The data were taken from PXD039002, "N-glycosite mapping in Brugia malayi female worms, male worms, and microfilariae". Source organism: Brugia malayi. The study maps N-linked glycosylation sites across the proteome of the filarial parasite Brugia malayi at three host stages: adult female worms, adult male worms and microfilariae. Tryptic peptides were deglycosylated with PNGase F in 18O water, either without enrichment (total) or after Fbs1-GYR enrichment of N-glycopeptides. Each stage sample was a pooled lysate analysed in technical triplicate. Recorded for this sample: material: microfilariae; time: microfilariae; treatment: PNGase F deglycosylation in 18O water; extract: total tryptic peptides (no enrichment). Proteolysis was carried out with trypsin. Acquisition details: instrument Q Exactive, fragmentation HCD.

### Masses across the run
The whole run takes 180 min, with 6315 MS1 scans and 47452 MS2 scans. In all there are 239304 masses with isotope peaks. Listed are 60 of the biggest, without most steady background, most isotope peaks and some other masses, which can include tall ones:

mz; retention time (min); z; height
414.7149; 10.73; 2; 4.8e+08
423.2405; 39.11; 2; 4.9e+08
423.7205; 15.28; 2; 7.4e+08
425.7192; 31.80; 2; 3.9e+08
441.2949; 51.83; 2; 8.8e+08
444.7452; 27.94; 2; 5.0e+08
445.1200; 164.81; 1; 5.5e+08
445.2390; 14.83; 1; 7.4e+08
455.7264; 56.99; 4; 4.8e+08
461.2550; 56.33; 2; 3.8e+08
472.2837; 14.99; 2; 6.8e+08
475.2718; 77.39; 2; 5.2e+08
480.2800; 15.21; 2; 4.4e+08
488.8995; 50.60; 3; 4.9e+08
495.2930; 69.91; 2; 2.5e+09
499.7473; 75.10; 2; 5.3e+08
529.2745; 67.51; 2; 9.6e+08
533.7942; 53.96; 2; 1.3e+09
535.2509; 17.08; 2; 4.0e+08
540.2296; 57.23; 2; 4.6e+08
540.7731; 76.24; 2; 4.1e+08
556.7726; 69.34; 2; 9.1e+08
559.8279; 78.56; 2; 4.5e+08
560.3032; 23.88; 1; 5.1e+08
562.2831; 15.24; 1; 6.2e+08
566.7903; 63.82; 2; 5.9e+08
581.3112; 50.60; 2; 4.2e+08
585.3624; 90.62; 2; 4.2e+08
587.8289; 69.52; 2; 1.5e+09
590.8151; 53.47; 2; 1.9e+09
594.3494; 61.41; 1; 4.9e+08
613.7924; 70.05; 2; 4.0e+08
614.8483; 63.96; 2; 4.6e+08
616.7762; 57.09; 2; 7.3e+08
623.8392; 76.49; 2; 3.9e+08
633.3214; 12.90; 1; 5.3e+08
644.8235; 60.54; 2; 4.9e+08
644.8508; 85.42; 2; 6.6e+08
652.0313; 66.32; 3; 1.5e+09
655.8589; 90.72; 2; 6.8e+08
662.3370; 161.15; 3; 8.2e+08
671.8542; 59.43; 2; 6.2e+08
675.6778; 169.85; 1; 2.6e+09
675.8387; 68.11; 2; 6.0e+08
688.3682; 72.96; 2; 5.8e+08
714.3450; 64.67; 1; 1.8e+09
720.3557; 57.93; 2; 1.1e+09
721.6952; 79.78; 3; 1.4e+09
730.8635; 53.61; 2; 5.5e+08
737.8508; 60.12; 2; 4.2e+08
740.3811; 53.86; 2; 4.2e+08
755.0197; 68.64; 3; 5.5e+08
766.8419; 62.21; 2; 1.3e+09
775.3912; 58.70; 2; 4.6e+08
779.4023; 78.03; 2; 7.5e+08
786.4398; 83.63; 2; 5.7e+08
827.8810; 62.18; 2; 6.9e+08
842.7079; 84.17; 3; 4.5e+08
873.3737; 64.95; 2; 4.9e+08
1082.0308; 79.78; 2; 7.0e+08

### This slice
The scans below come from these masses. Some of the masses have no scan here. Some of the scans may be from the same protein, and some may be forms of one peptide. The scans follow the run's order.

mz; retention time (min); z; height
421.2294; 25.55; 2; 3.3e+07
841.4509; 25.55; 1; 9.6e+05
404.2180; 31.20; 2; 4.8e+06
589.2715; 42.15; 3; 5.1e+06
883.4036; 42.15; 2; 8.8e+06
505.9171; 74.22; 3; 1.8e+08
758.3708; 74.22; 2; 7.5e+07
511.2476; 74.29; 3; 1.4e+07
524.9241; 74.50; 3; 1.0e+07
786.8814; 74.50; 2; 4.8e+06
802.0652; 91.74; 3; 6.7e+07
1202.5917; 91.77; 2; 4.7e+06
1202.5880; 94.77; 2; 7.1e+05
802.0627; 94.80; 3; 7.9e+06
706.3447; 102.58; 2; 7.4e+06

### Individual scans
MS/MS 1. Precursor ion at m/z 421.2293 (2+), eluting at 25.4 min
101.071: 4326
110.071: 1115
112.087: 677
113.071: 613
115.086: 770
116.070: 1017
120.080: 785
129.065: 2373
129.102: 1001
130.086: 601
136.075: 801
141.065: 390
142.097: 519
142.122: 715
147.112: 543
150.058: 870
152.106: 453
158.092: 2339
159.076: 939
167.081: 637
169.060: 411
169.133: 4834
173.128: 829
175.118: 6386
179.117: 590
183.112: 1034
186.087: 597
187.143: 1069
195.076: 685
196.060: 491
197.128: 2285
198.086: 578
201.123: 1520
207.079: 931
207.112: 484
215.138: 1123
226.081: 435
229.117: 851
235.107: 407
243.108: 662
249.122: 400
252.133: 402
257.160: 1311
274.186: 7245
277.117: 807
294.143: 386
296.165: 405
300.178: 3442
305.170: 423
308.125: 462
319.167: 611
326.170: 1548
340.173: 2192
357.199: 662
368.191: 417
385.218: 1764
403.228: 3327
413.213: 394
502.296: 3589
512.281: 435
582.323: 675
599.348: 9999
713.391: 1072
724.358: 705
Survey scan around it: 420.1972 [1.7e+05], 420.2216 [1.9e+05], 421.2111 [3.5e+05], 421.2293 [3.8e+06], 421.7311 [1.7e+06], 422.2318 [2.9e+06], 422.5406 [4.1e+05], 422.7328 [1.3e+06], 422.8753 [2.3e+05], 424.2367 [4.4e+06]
Suggested sequence: GANPVEVR
Estimated confidence: 99%
Source protein: Heat shock protein 60 (bma-hsp-60, A0A0K0JMP9)
Marked peaks: 101.071 a2, 112.087 immonium R-NH3, 129.065 b2, 158.092 y1-NH3, 169.133 PV-CO internal, 175.118 y1, 186.087 AN internal, 197.128 PV internal, 201.123 VE-CO internal, 226.081 b3-NH3, 229.117 VE internal, 243.108 b3, 257.160 y2-NH3, 274.186 y2, 300.178 y5(2+), 326.170 PVE internal, 357.199 y6(2+), 385.218 y3-H2O, 403.228 y3, 502.296 y4, 582.323 y5-NH3, 599.348 y5, 713.391 y6

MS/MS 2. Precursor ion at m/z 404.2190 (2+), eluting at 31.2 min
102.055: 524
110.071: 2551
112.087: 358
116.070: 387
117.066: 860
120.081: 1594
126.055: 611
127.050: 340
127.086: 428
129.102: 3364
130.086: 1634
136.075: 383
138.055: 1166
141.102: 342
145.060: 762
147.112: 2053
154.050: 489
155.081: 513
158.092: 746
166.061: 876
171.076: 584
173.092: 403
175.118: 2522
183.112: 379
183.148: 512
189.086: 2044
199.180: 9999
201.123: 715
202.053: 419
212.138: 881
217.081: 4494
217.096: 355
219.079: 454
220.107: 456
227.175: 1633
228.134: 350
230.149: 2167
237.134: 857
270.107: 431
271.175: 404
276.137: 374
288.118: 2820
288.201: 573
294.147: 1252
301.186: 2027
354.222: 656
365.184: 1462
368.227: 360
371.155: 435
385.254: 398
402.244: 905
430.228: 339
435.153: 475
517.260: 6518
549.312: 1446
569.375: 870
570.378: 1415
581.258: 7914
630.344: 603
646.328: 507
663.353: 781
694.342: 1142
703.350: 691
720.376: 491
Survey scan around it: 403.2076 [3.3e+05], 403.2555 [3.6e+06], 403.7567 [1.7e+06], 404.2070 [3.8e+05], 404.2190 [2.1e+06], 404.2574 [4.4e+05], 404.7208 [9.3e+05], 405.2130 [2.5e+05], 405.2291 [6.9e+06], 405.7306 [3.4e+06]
Suggested sequence: LISEAM(+15.99)K
Estimated confidence: 85%
Source protein: Heat shock protein 60 (bma-hsp-60, A0A0K0JMP9)
Marked peaks: 102.055 immonium E, 129.102 y1-H2O, 130.086 y1-NH3, 147.112 y1, 199.180 a2, 227.175 b2, 230.149 y2-CH4SO, 270.107 SEA-H2O internal, 276.137 y2-H2O, 288.118 SEA internal, 294.147 y2, 301.186 y3-CH4SO, 365.184 y3, 430.228 y4-CH4SO, 435.153 SEAM(+15.99) internal, 517.260 y5-CH4SO, 581.258 y5, 630.344 y6-CH4SO, 694.342 y6

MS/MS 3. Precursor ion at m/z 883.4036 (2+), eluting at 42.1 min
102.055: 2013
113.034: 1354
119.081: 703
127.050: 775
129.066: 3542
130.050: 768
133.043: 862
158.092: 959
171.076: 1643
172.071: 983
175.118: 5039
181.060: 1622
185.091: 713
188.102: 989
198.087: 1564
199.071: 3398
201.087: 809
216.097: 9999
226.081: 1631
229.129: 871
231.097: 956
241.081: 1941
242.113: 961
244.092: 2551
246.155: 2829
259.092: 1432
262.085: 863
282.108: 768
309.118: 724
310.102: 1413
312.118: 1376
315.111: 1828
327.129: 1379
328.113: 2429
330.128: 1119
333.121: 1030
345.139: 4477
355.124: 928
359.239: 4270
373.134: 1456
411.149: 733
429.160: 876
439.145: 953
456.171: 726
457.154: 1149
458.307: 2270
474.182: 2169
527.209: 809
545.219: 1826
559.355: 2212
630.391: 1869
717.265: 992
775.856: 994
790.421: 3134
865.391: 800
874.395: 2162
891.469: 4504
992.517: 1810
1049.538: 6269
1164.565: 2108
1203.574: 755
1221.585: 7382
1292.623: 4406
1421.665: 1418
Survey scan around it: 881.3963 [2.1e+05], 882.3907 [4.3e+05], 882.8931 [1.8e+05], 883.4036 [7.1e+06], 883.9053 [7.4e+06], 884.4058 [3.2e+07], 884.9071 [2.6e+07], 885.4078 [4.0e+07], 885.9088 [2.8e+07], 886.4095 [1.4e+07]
Suggested sequence: TNEEAGDGTTC(+57.02)ATVLAR
Estimated confidence: 99%
Source protein: Heat shock protein 60 (bma-hsp-60, A0A0K0JMP9)
Marked peaks: 102.055 immonium E, 129.066 AG internal, 133.043 immonium C(cam), 158.092 y1-NH3, 175.118 y1, 188.102 a2, 198.087 b2-H2O, 199.071 b2-NH3, 201.087 EA internal, 216.097 b2, 226.081 NE-H2O internal, 229.129 y2-NH3, 231.097 EE-CO internal, 241.081 EE-H2O internal, 244.092 NE internal, 246.155 y2, 259.092 EE internal, 262.085 TC(+57.02) internal, 312.118 EEA-H2O internal, 315.111 TC(+57.02)A-H2O internal, 327.129 b3-H2O, 328.113 b3-NH3, 330.128 EEA internal, 333.121 TC(+57.02)A internal, 345.139 b3, 355.124 NEE-H2O internal, 359.239 y3, 373.134 NEE internal, 456.171 b4-H2O, 457.154 b4-NH3, 458.307 y4, 474.182 b4, 527.209 b5-H2O, 545.219 b5, 559.355 y5, 630.391 y6, 717.265 b7, 775.856 y15(2+), 790.421 y7, 874.395 p-H2O(2+), 891.469 y8, 992.517 y9, 1049.538 y10, 1164.565 y11, 1203.574 y12-H2O, 1221.585 y12, 1292.623 y13, 1421.665 y14

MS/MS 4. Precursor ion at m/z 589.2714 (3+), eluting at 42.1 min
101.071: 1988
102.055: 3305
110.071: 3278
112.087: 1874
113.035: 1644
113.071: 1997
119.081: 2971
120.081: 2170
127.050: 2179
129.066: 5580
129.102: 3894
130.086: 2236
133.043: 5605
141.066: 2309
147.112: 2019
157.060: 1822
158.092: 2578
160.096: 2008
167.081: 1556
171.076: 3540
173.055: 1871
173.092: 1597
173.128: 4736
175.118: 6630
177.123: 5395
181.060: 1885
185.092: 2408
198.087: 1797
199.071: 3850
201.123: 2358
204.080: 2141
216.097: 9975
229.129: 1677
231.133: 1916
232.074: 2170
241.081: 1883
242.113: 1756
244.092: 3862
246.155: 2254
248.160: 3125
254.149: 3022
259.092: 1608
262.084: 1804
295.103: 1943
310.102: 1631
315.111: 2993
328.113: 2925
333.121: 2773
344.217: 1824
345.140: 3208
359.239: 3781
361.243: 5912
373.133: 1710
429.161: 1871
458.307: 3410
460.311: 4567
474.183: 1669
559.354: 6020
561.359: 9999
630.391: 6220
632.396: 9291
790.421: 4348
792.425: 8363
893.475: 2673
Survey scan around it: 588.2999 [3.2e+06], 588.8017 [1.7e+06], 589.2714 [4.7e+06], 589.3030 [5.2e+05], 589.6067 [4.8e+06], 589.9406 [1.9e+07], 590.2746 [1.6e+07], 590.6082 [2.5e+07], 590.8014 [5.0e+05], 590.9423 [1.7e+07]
The same neutral mass as scan 3, in a different charge state and at about the same time. The peaks in common include that scan's b4, y1, y2, y3, y4, y5, y6 and y7.
Suggested sequence: TNEEAGDGTTC(+57.02)ATVLAR
Estimated confidence: 99%
Source protein: Heat shock protein 60 (bma-hsp-60, A0A0K0JMP9)
Marked peaks: 102.055 immonium E, 112.087 immonium R-NH3, 133.043 immonium C(cam), 158.092 y1-NH3, 175.118 y1, 198.087 b2-H2O, 199.071 b2-NH3, 216.097 b2, 229.129 y2-NH3, 244.092 AGD internal, 246.155 y2, 315.111 TC(+57.02)A-H2O internal, 328.113 b3-NH3, 333.121 TC(+57.02)A internal, 345.140 b3, 359.239 y3, 373.133 NEE internal, 458.307 y4, 474.183 b4, 559.354 y5, 630.391 y6, 790.421 y7

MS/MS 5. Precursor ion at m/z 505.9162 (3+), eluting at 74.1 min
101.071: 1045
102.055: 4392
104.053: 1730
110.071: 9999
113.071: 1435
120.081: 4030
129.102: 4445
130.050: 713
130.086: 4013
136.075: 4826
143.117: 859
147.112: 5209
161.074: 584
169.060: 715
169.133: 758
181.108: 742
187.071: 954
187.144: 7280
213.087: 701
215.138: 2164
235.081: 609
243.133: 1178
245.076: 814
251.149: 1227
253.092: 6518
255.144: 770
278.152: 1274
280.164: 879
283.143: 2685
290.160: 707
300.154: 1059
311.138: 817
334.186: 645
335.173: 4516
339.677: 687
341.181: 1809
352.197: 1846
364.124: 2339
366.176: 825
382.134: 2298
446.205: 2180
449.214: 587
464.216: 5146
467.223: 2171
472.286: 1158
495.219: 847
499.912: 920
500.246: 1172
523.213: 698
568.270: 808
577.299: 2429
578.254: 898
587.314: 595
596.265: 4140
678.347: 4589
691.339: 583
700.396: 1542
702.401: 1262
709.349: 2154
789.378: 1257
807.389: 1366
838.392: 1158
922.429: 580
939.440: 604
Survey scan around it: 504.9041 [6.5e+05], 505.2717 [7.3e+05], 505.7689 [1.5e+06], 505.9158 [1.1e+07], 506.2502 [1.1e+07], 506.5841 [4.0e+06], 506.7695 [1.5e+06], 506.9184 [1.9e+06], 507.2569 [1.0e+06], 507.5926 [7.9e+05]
Suggested sequence: TLHDELETIEGMK
Estimated confidence: 99%
Source protein: Heat shock protein 60 (bma-hsp-60, A0A0K0JMP9)
Marked peaks: 102.055 immonium E, 104.053 immonium M, 110.071 immonium H, 129.102 y1-H2O, 130.086 y1-NH3, 147.112 y1, 169.060 EG-H2O internal, 187.071 EG internal, 187.144 a2, 215.138 b2, 243.133 EL internal, 245.076 DE internal, 251.149 LH internal, 253.092 HD internal, 278.152 y2, 300.154 IEG internal, 334.186 b3-H2O, 335.173 y3, 339.677 y6(2+), 352.197 b3, 364.124 HDE-H2O internal, 366.176 LHD internal, 382.134 HDE internal, 446.205 y4-H2O, 449.214 b4-H2O, 464.216 y4, 467.223 b4, 495.219 LHDE internal, 499.912 p-H2O(3+), 500.246 p-H2O(3+) isotope, 568.270 a5, 577.299 y5, 578.254 b5-H2O, 596.265 b5, 678.347 y6, 691.339 b6-H2O, 709.349 b6, 789.378 y7-H2O, 807.389 y7, 838.392 b7, 939.440 b8

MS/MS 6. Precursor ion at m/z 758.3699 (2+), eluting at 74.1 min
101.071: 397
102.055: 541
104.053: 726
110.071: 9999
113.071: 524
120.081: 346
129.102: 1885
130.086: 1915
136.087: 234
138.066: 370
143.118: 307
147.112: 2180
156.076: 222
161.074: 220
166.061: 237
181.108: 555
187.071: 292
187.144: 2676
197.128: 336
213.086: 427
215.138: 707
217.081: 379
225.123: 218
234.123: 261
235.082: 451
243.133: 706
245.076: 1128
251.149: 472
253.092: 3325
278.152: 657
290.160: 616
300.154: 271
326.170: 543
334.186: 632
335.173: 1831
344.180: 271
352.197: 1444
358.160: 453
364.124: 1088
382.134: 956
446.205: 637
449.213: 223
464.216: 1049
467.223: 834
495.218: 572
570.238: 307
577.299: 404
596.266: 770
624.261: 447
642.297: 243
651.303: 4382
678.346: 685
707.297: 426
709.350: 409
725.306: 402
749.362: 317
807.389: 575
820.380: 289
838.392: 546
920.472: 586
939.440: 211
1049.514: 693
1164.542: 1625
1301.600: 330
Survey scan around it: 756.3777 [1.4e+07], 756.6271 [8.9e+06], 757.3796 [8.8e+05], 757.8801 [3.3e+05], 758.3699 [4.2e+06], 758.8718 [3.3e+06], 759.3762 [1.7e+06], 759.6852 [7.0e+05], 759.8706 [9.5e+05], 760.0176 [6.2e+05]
Same neutral mass as scan 5, in a different charge state and at about the same time. Shared peaks include scan 5's b8, y1, y2, y3, y4, y5, y6 and y7.
Suggested sequence: TLHDELETIEGMK
Estimated confidence: 99%
Source protein: Heat shock protein 60 (bma-hsp-60, A0A0K0JMP9)
Marked peaks: 102.055 immonium E, 104.053 immonium M, 110.071 immonium H, 129.102 y1-H2O, 130.086 y1-NH3, 147.112 y1, 187.071 EG internal, 187.144 a2, 197.128 b2-H2O, 215.138 b2, 217.081 DE-CO internal, 225.123 EL-H2O internal, 243.133 EL internal, 245.076 DE internal, 251.149 LH internal, 253.092 HD internal, 278.152 y2, 300.154 IEG internal, 326.170 LET-H2O internal, 334.186 b3-H2O, 335.173 y3, 344.180 LET internal, 352.197 b3, 358.160 DEL internal, 364.124 HDE-H2O internal, 382.134 HDE internal, 446.205 y4-H2O, 449.213 b4-H2O, 464.216 y4, 467.223 b4, 495.218 LHDE internal, 577.299 y5, 596.266 b5, 642.297 y11-H2O(2+), 651.303 y11(2+), 678.346 y6, 709.350 b6, 749.362 p-H2O(2+), 807.389 y7, 820.380 b7-H2O, 838.392 b7, 920.472 y8, 939.440 b8, 1049.514 y9, 1164.542 y10, 1301.600 y11

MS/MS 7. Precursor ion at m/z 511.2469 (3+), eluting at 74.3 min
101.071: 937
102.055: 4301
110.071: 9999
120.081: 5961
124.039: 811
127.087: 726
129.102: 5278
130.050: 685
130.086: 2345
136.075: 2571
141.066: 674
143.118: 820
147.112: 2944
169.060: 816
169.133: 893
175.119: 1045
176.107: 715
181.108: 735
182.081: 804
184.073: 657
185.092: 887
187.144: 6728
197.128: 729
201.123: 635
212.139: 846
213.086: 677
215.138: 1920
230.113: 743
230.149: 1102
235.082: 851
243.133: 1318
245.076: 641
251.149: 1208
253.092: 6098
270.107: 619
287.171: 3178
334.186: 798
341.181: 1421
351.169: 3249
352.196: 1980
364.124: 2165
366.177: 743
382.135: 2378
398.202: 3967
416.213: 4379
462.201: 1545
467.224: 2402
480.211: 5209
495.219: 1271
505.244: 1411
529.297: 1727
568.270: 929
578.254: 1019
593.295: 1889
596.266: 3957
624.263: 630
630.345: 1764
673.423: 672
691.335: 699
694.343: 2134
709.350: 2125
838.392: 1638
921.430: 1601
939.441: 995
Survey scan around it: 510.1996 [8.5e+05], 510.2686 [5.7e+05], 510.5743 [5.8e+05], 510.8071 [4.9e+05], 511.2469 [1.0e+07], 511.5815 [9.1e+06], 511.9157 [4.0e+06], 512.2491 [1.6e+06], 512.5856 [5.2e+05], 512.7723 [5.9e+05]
Against scan 5, this peptide measures about 15.99 Da heavier. Recurring here: that scan's b2, b3, b4, b5, b6, b7, b8 and y1. Shifted by that mass: scan 5's y3 to 351.169, y4 to 480.211, y5 to 593.295, y6 to 694.343.
Suggested sequence: TLHDELETIEGM(+15.99)K
Estimated confidence: 99%
Source protein: Heat shock protein 60 (bma-hsp-60, A0A0K0JMP9)
Marked peaks: 102.055 immonium E, 110.071 immonium H, 129.102 y1-H2O, 130.086 y1-NH3, 147.112 y1, 187.144 a2, 197.128 b2-H2O, 215.138 b2, 230.149 y2-CH4SO, 243.133 EL internal, 245.076 DE internal, 251.149 LH internal, 253.092 HD internal, 287.171 y3-CH4SO, 334.186 b3-H2O, 351.169 y3, 352.196 b3, 364.124 HDE-H2O internal, 366.177 LHD internal, 382.135 HDE internal, 416.213 y4-CH4SO, 462.201 y4-H2O, 467.224 b4, 480.211 y4, 495.219 LHDE internal, 505.244 p-H2O(3+), 529.297 y5-CH4SO, 568.270 a5, 578.254 b5-H2O, 593.295 y5, 596.266 b5, 630.345 y6-CH4SO, 691.335 b6-H2O, 694.343 y6, 709.350 b6, 838.392 b7, 921.430 b8-H2O, 939.441 b8

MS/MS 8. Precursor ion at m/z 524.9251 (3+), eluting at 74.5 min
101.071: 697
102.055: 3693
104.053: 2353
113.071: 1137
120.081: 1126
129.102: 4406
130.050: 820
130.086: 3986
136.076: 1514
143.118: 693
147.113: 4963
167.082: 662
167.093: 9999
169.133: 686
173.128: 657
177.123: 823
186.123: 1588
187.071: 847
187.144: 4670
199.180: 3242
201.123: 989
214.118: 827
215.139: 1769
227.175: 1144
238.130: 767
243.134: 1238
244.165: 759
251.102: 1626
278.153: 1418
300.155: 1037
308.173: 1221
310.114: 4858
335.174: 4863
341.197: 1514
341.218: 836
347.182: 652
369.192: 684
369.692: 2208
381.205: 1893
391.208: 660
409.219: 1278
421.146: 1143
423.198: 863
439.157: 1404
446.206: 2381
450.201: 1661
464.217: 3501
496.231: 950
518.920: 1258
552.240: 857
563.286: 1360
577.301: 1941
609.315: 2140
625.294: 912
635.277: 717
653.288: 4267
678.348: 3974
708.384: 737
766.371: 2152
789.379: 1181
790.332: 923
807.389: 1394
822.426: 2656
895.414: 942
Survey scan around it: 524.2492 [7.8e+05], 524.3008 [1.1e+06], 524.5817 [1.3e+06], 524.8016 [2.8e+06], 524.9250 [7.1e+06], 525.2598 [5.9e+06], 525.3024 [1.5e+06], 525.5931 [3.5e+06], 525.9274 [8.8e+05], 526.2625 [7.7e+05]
Against scan 5, this peptide measures about 57.03 Da heavier. Recurring here: that scan's b2, y1, y2, y3, y4, y5, y6 and y7. Moved by the same mass: scan 5's b3 to 409.219, b5 to 653.288, b6 to 766.371, b7 to 895.414.
Suggested sequence: TLH(+57.02)DELETIEGMK
Estimated confidence: 75%
Source protein: Heat shock protein 60 (bma-hsp-60, A0A0K0JMP9), if the peptide is right
Marked peaks: 102.055 immonium E, 104.053 immonium M, 129.102 y1-H2O, 130.086 y1-NH3, 147.113 y1, 187.071 EG internal, 187.144 a2, 215.139 b2, 243.134 EL internal, 278.153 y2, 300.155 IEG internal, 308.173 LH(+57.02) internal, 310.114 H(+57.02)D internal, 335.174 y3, 391.208 b3-H2O, 409.219 b3, 421.146 H(+57.02)DE-H2O internal, 423.198 LH(+57.02)D internal, 439.157 H(+57.02)DE internal, 446.206 y4-H2O, 464.217 y4, 518.920 p-H2O(3+), 552.240 LH(+57.02)DE internal, 577.301 y5, 625.294 a5, 635.277 b5-H2O, 653.288 b5, 678.348 y6, 766.371 b6, 789.379 y7-H2O, 807.389 y7, 895.414 b7

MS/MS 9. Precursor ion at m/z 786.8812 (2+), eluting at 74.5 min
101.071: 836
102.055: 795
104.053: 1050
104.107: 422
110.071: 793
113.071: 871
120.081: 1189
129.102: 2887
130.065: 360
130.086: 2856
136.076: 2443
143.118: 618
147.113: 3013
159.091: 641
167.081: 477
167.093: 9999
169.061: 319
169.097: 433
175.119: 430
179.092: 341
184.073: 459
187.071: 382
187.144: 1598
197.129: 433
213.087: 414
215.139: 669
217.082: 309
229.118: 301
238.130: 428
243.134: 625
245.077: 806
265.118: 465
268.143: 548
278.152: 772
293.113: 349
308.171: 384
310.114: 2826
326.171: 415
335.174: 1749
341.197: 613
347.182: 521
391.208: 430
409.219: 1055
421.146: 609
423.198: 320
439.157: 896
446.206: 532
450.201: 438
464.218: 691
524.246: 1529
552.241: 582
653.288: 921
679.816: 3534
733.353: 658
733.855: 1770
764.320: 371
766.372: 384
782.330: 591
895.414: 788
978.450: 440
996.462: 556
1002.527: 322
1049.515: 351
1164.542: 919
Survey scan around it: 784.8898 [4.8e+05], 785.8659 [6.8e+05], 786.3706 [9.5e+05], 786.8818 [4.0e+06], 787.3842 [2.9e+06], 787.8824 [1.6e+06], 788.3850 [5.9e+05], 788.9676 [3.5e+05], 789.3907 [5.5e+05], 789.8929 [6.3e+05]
Relative to scan 5, this peptide measures about 57.02 Da heavier. Shared peaks include scan 5's b2, y1, y2, y3 and y4. Moved by the same mass: scan 5's b3 to 409.219, b4 to 524.246, b5 to 653.288, b6 to 766.372, b7 to 895.414.
Suggested sequence: TLH(+57.02)DELETIEGMK
Estimated confidence: 90%
Source protein: Heat shock protein 60 (bma-hsp-60, A0A0K0JMP9)
Marked peaks: 102.055 immonium E, 104.053 immonium M, 110.071 immonium H, 129.102 y1-H2O, 130.086 y1-NH3, 147.113 y1, 187.144 a2, 197.129 b2-H2O, 215.139 b2, 278.152 y2, 335.174 y3, 391.208 b3-H2O, 409.219 b3, 421.146 H(+57.02)DE-H2O internal, 423.198 LH(+57.02)D internal, 439.157 H(+57.02)DE internal, 446.206 y4-H2O, 464.218 y4, 524.246 b4, 552.241 LH(+57.02)DE internal, 653.288 b5, 679.816 y11(2+), 766.372 b6, 895.414 b7, 978.450 b8-H2O, 996.462 b8, 1049.515 y9, 1164.542 y10

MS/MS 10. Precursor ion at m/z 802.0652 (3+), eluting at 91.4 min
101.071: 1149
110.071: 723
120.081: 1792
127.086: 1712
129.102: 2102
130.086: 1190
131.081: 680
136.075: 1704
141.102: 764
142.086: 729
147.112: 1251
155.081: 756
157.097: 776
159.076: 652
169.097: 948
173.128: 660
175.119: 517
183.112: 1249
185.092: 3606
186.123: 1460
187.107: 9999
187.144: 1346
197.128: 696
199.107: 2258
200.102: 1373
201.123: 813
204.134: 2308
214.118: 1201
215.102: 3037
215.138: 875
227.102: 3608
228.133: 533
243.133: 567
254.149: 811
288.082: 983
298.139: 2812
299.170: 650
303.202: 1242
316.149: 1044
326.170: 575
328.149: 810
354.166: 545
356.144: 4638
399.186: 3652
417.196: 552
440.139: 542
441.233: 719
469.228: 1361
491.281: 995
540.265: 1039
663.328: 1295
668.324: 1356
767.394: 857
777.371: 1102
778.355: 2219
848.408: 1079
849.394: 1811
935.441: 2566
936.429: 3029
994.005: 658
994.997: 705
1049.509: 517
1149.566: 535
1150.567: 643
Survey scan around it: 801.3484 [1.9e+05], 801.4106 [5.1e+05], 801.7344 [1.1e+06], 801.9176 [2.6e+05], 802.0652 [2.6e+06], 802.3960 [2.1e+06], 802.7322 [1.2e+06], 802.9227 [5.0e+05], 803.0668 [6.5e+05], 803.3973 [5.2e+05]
Suggested sequence: DVTTPEEIAQVATISAN(+0.98)GDSTVGK
Estimated confidence: 85%
Source protein: Heat shock protein 60 (bma-hsp-60, A0A0K0JMP9)
Marked peaks: 101.071 immonium Q, 129.102 y1-H2O, 130.086 y1-NH3, 147.112 y1, 186.123 y2-H2O, 187.107 a2, 204.134 y2, 215.102 b2, 288.082 N(+0.98)GD internal, 298.139 b3-H2O, 299.170 AQV internal, 303.202 y3, 316.149 b3, 328.149 TPE internal, 356.144 PEE internal, 399.186 b4-H2O, 417.196 b4, 469.228 PEEI internal, 491.281 y5, 540.265 PEEIA internal, 663.328 y7, 668.324 PEEIAQ internal, 778.355 y8, 849.394 y9, 936.429 y10, 1049.509 y11

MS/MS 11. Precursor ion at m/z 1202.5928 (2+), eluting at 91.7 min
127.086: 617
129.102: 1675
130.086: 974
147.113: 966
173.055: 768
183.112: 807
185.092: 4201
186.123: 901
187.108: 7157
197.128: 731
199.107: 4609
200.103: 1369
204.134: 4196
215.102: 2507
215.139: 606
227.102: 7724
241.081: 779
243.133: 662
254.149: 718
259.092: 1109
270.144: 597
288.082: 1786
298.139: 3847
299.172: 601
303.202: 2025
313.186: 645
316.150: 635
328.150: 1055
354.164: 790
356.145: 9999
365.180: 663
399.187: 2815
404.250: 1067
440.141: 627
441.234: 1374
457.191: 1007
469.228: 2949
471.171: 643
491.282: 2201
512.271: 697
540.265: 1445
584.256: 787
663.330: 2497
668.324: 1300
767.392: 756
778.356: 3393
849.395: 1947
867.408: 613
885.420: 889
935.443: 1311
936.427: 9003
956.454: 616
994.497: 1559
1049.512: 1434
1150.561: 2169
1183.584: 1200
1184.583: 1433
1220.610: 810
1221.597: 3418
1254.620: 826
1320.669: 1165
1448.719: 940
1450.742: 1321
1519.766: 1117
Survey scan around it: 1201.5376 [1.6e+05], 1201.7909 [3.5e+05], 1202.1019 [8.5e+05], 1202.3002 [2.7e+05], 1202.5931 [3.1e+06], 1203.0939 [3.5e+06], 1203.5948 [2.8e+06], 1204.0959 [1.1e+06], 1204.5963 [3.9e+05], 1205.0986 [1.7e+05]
Same neutral mass as scan 10, at another charge and at about the same time. Recurring here: scan 10's y2, y3, y5, y7, y8, y9, y10 and y11.
Suggested sequence: DVTTPEEIAQVATISAN(+0.98)GDSTVGK
Estimated confidence: 99%
Source protein: Heat shock protein 60 (bma-hsp-60, A0A0K0JMP9)
Marked peaks: 129.102 y1-H2O, 130.086 y1-NH3, 147.113 y1, 173.055 N(+0.98)G internal, 186.123 y2-H2O, 187.108 a2, 197.128 TI-H2O internal, 199.107 TP internal, 200.103 AQ internal, 204.134 y2, 215.102 b2, 215.139 TI internal, 227.102 PE internal, 241.081 EE-H2O internal, 243.133 EI internal, 259.092 EE internal, 288.082 N(+0.98)GD internal, 298.139 b3-H2O, 299.172 AQV internal, 303.202 y3, 313.186 IAQ internal, 316.150 b3, 328.150 TPE internal, 356.145 PEE internal, 399.187 b4-H2O, 404.250 y4, 457.191 TPEE internal, 469.228 PEEI internal, 491.282 y5, 540.265 PEEIA internal, 663.330 y7, 668.324 PEEIAQ internal, 778.356 y8, 849.395 y9, 867.408 b8-H2O, 885.420 b8, 936.427 y10, 956.454 b9, 994.497 y20(2+), 1049.512 y11, 1150.561 y12, 1183.584 b11, 1184.583 b11 isotope, 1221.597 y13, 1254.620 b12, 1320.669 y14, 1448.719 y15, 1450.742 b14-H2O, 1519.766 y16

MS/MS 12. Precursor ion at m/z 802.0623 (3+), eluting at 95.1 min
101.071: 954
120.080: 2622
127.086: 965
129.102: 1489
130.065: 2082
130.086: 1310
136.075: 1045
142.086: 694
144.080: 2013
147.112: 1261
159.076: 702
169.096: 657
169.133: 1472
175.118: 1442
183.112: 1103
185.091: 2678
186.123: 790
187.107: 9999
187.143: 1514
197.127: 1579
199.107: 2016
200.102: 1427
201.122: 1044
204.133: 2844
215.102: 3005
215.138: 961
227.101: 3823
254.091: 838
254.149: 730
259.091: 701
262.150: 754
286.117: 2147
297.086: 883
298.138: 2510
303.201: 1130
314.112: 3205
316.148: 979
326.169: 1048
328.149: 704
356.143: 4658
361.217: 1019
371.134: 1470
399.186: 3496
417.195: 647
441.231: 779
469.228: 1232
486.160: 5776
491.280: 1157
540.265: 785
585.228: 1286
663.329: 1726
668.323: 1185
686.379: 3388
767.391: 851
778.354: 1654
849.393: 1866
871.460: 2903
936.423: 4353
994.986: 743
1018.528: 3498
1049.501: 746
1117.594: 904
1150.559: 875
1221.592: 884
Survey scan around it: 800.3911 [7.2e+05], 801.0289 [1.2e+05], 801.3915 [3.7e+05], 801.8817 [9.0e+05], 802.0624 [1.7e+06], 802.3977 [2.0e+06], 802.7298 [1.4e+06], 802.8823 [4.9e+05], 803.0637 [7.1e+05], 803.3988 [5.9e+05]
Same neutral mass as scan 11, in a different charge state, but 3 min later. Shared peaks include that scan's y5, y7, y8, y9, y10, y11, y12 and y13.
Suggested sequence: DVTTPEEIAQVATISAN(+0.98)GDSTVGK
Estimated confidence: 99%
Source protein: Heat shock protein 60 (bma-hsp-60, A0A0K0JMP9)
Marked peaks: 101.071 immonium Q, 129.102 y1-H2O, 130.086 y1-NH3, 147.112 y1, 186.123 y2-H2O, 187.107 a2, 204.133 y2, 215.102 b2, 298.138 b3-H2O, 303.201 y3, 316.148 b3, 328.149 TPE internal, 356.143 PEE internal, 399.186 b4-H2O, 417.195 b4, 469.228 PEEI internal, 491.280 y5, 540.265 PEEIA internal, 663.329 y7, 668.323 PEEIAQ internal, 778.354 y8, 849.393 y9, 936.423 y10, 1049.501 y11, 1150.559 y12, 1221.592 y13

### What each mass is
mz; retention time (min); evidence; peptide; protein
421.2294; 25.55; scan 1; GANPVEVR; bma-hsp-60
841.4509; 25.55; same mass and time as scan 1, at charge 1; GANPVEVR; bma-hsp-60
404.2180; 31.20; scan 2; LISEAM(+15.99)K; bma-hsp-60
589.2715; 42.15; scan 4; TNEEAGDGTTC(+57.02)ATVLAR; bma-hsp-60
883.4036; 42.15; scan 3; TNEEAGDGTTC(+57.02)ATVLAR; bma-hsp-60
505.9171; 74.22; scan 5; TLHDELETIEGMK; bma-hsp-60
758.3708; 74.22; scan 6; TLHDELETIEGMK; bma-hsp-60
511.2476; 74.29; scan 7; TLHDELETIEGM(+15.99)K; bma-hsp-60
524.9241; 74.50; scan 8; TLH(+57.02)DELETIEGMK (uncertain); bma-hsp-60, if the peptide is right
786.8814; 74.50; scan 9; TLH(+57.02)DELETIEGMK; bma-hsp-60
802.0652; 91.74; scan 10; DVTTPEEIAQVATISAN(+0.98)GDSTVGK; bma-hsp-60
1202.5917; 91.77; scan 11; DVTTPEEIAQVATISAN(+0.98)GDSTVGK; bma-hsp-60
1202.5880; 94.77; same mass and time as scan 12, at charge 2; DVTTPEEIAQVATISAN(+0.98)GDSTVGK; bma-hsp-60
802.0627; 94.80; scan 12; DVTTPEEIAQVATISAN(+0.98)GDSTVGK; bma-hsp-60
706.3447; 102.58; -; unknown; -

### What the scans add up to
- Scans 1, 2, 3, 4, 5, 6, 7, 9, 10, 11 and 12: 5 peptides of Heat shock protein 60 (bma-hsp-60, A0A0K0JMP9). These scans cover residues 103-119, 132-139, 159-189 and 204-216 of its 574 residues. Scan 8 may belong here too.